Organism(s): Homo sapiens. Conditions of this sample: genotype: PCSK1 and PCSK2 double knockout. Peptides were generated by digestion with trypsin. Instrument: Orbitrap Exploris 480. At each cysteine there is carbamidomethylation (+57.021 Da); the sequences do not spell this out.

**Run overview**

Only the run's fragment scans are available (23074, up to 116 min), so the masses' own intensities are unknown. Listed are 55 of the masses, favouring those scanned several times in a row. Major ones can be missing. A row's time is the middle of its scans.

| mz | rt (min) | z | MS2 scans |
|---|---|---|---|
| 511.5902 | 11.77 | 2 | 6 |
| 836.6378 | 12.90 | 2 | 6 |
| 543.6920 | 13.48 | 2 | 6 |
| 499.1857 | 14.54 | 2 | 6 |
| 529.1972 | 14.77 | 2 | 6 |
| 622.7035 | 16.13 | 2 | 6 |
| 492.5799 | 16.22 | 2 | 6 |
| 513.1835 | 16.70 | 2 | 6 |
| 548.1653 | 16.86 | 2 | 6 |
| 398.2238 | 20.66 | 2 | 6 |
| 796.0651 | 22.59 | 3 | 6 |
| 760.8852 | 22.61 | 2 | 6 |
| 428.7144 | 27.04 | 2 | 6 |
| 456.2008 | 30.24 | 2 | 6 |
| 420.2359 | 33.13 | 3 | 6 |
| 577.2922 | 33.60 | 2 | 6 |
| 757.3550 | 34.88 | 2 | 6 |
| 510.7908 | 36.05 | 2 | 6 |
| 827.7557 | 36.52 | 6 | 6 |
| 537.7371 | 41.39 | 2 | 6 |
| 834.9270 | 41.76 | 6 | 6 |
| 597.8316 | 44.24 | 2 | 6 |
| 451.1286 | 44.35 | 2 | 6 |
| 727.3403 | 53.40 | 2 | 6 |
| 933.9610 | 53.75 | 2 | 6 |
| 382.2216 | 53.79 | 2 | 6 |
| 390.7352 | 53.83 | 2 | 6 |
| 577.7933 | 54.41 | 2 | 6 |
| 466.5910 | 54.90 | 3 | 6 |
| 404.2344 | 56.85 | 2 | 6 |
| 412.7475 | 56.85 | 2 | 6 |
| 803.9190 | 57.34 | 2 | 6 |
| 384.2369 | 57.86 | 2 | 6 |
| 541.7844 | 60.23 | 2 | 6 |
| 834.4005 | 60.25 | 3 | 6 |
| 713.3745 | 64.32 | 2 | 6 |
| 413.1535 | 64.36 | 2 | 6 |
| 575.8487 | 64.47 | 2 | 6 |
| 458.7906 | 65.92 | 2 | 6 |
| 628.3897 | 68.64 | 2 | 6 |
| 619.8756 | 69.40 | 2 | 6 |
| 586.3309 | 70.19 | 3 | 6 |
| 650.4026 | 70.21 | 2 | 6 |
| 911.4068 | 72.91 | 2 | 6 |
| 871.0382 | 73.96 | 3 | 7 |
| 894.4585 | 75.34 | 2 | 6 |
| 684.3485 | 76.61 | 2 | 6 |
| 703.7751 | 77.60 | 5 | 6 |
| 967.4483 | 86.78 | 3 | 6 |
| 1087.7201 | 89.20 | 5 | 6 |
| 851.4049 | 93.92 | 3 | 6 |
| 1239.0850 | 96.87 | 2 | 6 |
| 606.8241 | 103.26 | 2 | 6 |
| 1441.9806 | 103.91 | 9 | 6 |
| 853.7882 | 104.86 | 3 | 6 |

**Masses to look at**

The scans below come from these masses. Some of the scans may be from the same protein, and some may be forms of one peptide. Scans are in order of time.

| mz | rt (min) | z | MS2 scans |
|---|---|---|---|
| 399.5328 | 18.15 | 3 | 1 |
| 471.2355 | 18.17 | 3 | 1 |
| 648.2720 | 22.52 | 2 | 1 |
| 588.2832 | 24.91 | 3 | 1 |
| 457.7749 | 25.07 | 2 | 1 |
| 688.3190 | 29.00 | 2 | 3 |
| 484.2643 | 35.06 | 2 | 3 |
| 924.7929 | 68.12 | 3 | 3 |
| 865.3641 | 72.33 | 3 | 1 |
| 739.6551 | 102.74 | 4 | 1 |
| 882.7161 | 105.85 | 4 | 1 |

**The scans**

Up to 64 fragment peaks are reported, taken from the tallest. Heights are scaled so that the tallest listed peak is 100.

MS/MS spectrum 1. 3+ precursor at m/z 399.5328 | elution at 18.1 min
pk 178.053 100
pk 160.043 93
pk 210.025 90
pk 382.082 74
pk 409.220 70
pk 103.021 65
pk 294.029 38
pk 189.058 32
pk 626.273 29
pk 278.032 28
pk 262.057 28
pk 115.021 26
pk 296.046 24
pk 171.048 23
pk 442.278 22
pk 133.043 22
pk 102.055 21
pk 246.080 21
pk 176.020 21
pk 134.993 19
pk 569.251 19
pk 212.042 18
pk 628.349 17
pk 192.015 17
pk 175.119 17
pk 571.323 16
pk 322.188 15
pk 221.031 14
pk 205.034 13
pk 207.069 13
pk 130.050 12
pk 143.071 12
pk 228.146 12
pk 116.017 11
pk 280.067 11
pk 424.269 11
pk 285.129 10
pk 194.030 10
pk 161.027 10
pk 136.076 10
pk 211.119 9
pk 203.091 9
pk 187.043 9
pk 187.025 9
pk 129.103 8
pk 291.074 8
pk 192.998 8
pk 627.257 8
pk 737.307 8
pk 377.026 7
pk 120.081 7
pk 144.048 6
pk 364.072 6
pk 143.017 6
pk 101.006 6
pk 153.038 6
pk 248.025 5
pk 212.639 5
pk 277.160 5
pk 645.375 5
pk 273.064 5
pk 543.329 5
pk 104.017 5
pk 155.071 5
Annotated peaks: 175.119 = y1 +R | 322.188 = y2 +F | 409.220 = y3 +S | 569.251 = y4 +C | 285.129 = y4(2+) | 626.273 = y5 +G | 228.146 = b2 +AR | 442.278 = b4 +LT | 571.323 = b5 +E | 628.349 = b6 +G | 737.307 = y6-H2O | 211.119 = b2-NH3 | 424.269 = b4-H2O | 212.639 = b4-H2O(2+) | 277.160 = b5-H2O(2+) | 543.329 = a5 | 102.055 = imm E | 120.081 = imm F | 133.043 = imm C(cam)
Peptide matches:
  ARLTEGCSFR	firm, 99%

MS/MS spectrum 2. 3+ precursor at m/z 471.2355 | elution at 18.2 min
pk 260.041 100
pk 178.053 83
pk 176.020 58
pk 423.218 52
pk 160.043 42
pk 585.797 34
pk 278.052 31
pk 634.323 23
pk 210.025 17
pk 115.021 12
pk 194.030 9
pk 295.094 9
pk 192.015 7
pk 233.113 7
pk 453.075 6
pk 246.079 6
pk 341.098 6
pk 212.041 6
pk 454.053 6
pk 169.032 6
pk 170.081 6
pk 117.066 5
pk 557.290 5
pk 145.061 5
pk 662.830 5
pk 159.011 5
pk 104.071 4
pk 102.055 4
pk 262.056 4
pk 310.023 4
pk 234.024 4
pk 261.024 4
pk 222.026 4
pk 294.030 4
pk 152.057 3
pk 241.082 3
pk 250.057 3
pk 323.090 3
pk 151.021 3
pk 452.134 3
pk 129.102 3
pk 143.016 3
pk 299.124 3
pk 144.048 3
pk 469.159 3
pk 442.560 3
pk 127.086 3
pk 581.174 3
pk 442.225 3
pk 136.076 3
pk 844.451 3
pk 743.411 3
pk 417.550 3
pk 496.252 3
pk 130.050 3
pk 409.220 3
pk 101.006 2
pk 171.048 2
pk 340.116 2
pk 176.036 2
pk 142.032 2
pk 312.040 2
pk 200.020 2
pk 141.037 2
Annotated peaks: 409.220 = y3 +FSR | 496.252 = y4 +S | 557.290 = y10(2+) | 585.797 = y11(2+) +G | 634.323 = y12(2+) +P | 423.218 = y12(3+) | 662.830 = y13(2+) +G | 442.225 = y13(3+) | 145.061 = b2 +SG | 117.066 = a2 | 442.560 = y13(3+) 13C
Peptide matches:
  SGPGSRISSSSFSR	fair, 80%

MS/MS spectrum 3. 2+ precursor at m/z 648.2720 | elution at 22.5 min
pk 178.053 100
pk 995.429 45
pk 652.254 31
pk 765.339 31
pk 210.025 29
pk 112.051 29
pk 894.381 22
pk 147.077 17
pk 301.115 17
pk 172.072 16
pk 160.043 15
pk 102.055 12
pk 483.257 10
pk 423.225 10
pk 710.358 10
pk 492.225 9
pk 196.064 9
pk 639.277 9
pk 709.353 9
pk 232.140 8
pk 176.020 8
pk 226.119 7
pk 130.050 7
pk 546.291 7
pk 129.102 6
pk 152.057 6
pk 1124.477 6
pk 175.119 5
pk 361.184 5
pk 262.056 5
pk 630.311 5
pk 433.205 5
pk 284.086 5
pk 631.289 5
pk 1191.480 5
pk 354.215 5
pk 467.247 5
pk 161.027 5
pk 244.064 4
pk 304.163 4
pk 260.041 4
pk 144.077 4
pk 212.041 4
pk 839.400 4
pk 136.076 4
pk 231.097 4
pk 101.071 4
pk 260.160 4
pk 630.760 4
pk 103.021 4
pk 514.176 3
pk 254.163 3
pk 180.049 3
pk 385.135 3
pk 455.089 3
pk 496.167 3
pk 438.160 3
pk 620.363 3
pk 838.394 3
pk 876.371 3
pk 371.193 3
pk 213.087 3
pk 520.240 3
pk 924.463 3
Annotated peaks: 175.119 = y1 +R | 232.140 = y2 +G | 361.184 = y3 +E | 492.225 = y4 +M | 652.254 = y5 +C | 765.339 = y6 +L | 894.381 = y7 +E | 995.429 = y8 +T | 1124.477 = y9 +E | 172.072 = b2 +NG | 301.115 = b3 +E | 876.371 = y7-H2O | 284.086 = b3-NH3 | 385.135 = b4-NH3 | 514.176 = b5-NH3 | 144.077 = a2 | 102.055 = imm E
Peptide matches:
  NGETELCMEGR	firm, 99%

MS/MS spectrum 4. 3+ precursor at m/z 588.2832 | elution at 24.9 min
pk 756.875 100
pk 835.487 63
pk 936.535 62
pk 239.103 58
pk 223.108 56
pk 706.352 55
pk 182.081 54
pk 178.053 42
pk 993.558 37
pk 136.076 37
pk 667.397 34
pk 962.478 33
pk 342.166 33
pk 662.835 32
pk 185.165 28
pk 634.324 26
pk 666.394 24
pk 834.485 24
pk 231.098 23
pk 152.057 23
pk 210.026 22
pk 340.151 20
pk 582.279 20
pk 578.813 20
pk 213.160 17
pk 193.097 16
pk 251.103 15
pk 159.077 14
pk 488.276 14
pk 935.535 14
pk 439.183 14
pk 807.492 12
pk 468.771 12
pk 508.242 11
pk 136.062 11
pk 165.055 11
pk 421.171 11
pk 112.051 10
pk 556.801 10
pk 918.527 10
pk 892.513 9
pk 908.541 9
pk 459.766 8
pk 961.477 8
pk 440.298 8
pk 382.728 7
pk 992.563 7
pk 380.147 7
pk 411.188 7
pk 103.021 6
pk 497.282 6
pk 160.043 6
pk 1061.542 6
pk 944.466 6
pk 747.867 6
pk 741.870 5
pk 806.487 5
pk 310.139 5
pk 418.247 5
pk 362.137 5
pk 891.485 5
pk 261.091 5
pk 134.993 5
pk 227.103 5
Annotated peaks: 634.324 = y12(2+) | 662.835 = y13(2+) +G | 706.352 = y14(2+) +S | 756.875 = y15(2+) +T | 251.103 = b2 +SY | 439.183 = b4 +TS | 747.867 = y15-H2O(2+) | 421.171 = b4-H2O | 223.108 = a2 | 411.188 = a4 | 582.279 = parent-H2O(3+) | 136.076 = imm Y
Peptide matches:
  SYTSGPGSRISSSSFSR	good, 90%

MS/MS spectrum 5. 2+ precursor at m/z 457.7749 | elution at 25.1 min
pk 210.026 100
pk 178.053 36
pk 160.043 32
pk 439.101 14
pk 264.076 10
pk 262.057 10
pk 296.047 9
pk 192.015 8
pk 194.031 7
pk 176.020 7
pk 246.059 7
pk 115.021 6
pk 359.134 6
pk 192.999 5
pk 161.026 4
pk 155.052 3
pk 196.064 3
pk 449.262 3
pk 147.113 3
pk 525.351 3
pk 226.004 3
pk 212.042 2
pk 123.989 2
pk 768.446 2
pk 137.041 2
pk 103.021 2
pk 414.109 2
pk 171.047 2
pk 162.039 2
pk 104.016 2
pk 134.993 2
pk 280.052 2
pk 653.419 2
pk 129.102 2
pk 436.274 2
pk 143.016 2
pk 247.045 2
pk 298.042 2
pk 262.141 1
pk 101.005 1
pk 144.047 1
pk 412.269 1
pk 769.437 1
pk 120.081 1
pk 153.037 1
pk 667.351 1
Annotated peaks: 147.113 = y1 +K | 262.141 = y2 +D | 412.269 = b3 +(carb)-RLV | 525.351 = b4 +I | 653.419 = b5 +Q | 768.446 = b6 +D | 129.102 = y1-H2O | 449.262 = parent-NH3(2+)
Peptide matches:
  (carb)-RLVIQDK	speculative, 35%

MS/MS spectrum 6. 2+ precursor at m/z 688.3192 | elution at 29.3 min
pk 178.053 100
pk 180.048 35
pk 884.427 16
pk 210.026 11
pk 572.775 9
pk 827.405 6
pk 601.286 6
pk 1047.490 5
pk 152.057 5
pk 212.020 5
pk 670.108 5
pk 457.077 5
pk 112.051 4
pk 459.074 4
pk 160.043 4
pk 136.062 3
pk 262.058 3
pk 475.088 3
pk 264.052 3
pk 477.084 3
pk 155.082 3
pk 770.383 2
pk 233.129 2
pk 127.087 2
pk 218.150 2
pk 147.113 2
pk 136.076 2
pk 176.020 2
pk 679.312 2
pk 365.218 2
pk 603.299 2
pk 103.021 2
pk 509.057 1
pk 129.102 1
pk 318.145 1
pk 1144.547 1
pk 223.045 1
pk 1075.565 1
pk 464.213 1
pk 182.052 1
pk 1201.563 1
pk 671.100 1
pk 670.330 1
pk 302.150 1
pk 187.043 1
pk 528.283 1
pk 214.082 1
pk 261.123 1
Annotated peaks: 147.113 = y1 +K | 218.150 = y2 +A | 365.218 = y3 +F | 528.283 = y4 +Y | 770.383 = y7 +GGQ | 827.405 = y8 +G | 884.427 = y9 +G | 1047.490 = y10 +Y | 1144.547 = y11 +P | 572.775 = y11(2+) | 1201.563 = y12 +G | 601.286 = y12(2+) | 129.102 = y1-H2O | 214.082 = b3-H2O | 679.312 = parent-H2O(2+) | 318.145 = internal GPY | 136.076 = imm Y
Peptide matches:
  SSGPYGGGGQYFAK	firm, 99%

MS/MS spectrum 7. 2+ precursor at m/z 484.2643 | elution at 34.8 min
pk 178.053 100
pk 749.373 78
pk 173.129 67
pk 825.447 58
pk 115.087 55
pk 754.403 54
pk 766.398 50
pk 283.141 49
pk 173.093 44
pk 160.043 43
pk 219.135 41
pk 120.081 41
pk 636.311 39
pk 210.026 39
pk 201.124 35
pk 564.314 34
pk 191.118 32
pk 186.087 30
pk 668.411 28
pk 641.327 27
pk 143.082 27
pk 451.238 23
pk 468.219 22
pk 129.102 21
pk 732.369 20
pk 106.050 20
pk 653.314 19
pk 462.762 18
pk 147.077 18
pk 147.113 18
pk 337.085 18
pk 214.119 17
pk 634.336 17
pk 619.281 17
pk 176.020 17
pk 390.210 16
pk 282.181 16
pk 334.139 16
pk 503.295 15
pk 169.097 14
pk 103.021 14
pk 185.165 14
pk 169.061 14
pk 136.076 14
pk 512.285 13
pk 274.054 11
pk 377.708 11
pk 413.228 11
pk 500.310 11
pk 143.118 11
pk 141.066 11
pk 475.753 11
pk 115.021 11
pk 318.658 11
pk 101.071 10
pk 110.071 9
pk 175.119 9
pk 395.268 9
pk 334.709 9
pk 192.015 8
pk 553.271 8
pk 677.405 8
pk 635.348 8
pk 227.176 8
Annotated peaks: 147.113 = y1 +K | 512.285 = y4 +HLD | 641.327 = y5 +E | 754.403 = y6 +I | 377.708 = y6(2+) | 825.447 = y7 +A | 413.228 = y7(2+) | 143.082 = b1 +(carb)-V | 214.119 = b2 +A | 129.102 = y1-H2O | 115.087 = a1 | 475.753 = parent-NH3(2+) | 110.071 = imm H
Peptide matches:
  (carb)-VAIEHLDK	good, 85%

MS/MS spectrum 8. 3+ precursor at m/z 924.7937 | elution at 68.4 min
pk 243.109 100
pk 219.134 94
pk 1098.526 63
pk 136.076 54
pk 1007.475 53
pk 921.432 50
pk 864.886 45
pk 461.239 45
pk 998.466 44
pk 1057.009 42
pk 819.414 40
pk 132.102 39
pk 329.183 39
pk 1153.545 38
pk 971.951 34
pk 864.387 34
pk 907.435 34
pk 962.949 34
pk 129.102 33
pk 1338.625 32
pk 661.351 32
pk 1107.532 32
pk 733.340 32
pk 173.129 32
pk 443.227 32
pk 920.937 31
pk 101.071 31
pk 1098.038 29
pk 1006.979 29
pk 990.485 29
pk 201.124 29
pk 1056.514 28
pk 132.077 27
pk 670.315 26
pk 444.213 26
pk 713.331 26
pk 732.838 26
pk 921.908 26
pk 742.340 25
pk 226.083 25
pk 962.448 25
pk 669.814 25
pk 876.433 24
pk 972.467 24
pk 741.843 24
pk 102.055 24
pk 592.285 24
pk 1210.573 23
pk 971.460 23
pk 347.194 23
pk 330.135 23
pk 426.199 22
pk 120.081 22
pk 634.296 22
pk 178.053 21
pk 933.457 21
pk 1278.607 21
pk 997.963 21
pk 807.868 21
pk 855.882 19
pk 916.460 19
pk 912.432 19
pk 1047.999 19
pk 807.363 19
Annotated peaks: none made
Peptide matches: unassigned

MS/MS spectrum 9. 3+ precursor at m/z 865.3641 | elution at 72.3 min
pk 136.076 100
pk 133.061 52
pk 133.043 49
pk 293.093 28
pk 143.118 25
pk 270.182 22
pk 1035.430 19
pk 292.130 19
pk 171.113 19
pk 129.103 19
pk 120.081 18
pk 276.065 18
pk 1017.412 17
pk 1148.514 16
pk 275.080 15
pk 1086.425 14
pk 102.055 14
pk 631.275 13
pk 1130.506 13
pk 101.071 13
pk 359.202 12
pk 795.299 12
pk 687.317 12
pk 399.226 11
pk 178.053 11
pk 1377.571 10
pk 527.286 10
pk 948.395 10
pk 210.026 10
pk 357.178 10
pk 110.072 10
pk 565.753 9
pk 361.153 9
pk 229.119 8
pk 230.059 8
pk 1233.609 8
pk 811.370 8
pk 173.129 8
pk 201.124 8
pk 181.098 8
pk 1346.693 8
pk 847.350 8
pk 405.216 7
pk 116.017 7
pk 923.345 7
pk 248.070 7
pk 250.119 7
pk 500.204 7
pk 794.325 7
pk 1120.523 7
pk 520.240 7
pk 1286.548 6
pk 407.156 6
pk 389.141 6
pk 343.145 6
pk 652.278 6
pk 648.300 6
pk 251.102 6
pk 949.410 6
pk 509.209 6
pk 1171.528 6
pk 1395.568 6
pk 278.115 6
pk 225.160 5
Annotated peaks: 133.061 = y1 +N | 293.093 = y2 +C | 795.299 = y6 | 1086.425 = y8 +YQ | 1286.548 = y10 +SL | 171.113 = b2 +GI | 270.182 = b3 +V | 399.226 = b4 +E | 527.286 = b5 +Q | 687.317 = b6 +C | 847.350 = b7 +C | 948.395 = b8 +T | 1035.430 = b9 +S | 1148.514 = b10 +I | 1395.568 = b12 +CS | 275.080 = y2-H2O | 276.065 = y2-NH3 | 1017.412 = b9-H2O | 1130.506 = b10-H2O | 1377.571 = b12-H2O | 143.118 = a2 | 1120.523 = a10 | 173.129 = internal SI-CO | 201.124 = internal SI | 229.119 = internal VE | 230.059 = internal CS-H2O | 248.070 = internal CS | 292.130 = internal YQ | 343.145 = internal SIC-H2O | 357.178 = internal VEQ | 361.153 = internal SIC | 405.216 = internal LYQ | 101.071 = imm Q | 102.055 = imm E | 133.043 = imm C(cam) | 136.076 = imm Y
Peptide matches:
  GIVEQCCTSICSLYQLEN(-nh3)YCN	tentative, 60%
  GIVEQCCTSICSLYQ(-nh3)LENYCN	speculative, 10%

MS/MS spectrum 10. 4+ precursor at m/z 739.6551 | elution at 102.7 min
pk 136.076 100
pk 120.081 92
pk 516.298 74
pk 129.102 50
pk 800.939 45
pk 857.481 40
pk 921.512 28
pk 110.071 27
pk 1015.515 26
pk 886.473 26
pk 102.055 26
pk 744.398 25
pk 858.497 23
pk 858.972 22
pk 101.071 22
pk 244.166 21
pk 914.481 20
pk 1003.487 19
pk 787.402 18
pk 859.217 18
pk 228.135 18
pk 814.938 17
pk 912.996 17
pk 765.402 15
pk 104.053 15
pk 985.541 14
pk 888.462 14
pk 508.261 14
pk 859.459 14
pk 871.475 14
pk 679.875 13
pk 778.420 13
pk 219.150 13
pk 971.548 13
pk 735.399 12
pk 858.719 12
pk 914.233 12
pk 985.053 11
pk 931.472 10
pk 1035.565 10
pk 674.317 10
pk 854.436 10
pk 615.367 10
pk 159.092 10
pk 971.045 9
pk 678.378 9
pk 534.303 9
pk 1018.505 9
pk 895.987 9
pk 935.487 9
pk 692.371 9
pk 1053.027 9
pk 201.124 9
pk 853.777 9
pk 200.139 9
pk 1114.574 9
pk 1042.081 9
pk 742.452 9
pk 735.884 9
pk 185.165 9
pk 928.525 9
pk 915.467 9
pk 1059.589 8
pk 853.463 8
Annotated peaks: 244.166 = y2 +PK | 742.452 = y7 | 679.875 = y12(2+) | 744.398 = y13(2+) +E | 800.939 = y14(2+) +L | 857.481 = y15(2+) +L | 921.512 = y16(2+) +Q | 971.045 = y17(2+) +V | 1035.565 = y18(2+) +E | 674.317 = b6 | 787.402 = b7 +L | 886.473 = b8 +V | 1015.515 = b9 +E | 508.261 = b9(2+) | 1114.574 = b10 +V | 129.102 = y1-H2O | 735.884 = y13-NH3(2+) | 912.996 = y16-NH3(2+) | 735.399 = parent-NH3(4+) | 200.139 = internal KA | 201.124 = internal LS | 228.135 = internal VQ | 101.071 = imm Q | 102.055 = imm E | 104.053 = imm M | 110.071 = imm H | 136.076 = imm Y | 971.548 = y17(2+) 13C
Peptide matches:
  MDDKALLVEVQLLESKTYHALSNLPK	good, 90%

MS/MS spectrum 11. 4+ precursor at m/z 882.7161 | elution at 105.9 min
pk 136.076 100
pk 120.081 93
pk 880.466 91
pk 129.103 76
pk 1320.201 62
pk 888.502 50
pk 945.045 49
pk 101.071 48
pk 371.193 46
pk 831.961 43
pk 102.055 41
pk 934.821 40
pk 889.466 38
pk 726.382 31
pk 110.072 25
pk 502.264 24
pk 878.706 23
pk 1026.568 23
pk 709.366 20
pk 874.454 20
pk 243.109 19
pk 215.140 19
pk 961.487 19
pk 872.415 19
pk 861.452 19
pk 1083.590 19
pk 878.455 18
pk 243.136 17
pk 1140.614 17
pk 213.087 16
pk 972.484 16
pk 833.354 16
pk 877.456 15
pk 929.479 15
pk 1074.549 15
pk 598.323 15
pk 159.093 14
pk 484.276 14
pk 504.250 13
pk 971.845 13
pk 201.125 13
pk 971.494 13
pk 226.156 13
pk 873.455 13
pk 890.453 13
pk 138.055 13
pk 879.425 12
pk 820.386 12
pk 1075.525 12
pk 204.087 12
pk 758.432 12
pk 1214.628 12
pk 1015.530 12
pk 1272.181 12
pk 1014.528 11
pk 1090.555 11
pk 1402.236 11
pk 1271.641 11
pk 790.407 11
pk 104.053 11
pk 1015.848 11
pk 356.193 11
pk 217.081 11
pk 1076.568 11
Annotated peaks: 502.264 = y4 | 833.354 = y7 +SED | 1074.549 = y9 +LK | 758.432 = y13(2+) | 831.961 = y14(2+) +F | 888.502 = y15(2+) +I | 945.045 = y16(2+) +L | 1026.568 = y17(2+) +Y | 1083.590 = y18(2+) +N | 1140.614 = y19(2+) +N | 1320.201 = y22(2+) +PDF | 880.466 = y22(3+) | 934.821 = y23(3+) +Y | 1015.530 = y25(3+) +NQ | 243.136 = b2 +LE | 371.193 = b3 +Q | 484.276 = b4 +L | 598.323 = b5 +N | 726.382 = b6 +Q | 356.193 = y3-NH3 | 709.366 = b6-NH3 | 872.415 = b7-NH3 | 215.140 = a2 | 878.455 = parent-NH3(4+) | 213.087 = internal PD | 217.081 = internal SE | 243.109 = internal NQ | 101.071 = imm Q | 102.055 = imm E | 120.081 = imm F | 136.076 = imm Y | 878.706 = parent-NH3(4+) 13C
Peptide matches:
  LEQLNQYPDFNNYLIFVLTKLKSEDEPTR	firm, 99%

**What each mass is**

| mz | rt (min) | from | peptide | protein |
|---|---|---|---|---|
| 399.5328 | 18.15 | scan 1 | ARLTEGCSFR | RPS27 (or a close relative) |
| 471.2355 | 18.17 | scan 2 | SGPGSRISSSSFSR (uncertain) | KRT8 (or a close relative), if the peptide is right |
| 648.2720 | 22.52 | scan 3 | NGETELCMEGR | AHSA1 |
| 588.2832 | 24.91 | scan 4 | SYTSGPGSRISSSSFSR | KRT8 (or a close relative) |
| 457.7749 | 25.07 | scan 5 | (carb)-RLVIQDK (only a guess) | RPL5, if the peptide is right |
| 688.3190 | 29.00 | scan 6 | SSGPYGGGGQYFAK | HNRNPA1 (or a close relative) |
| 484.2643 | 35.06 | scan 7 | (carb)-VAIEHLDK | CCT5 |
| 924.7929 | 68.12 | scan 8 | unassigned | - |
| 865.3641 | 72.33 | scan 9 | GIVEQCCTSICSLYQLEN(-nh3)YCN (uncertain) | INS, if the peptide is right |
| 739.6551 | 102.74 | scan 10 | MDDKALLVEVQLLESKTYHALSNLPK | PSMD11 |
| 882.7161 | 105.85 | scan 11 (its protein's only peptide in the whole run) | LEQLNQYPDFNNYLIFVLTKLKSEDEPTR | TNPO1 (rests on one peptide) |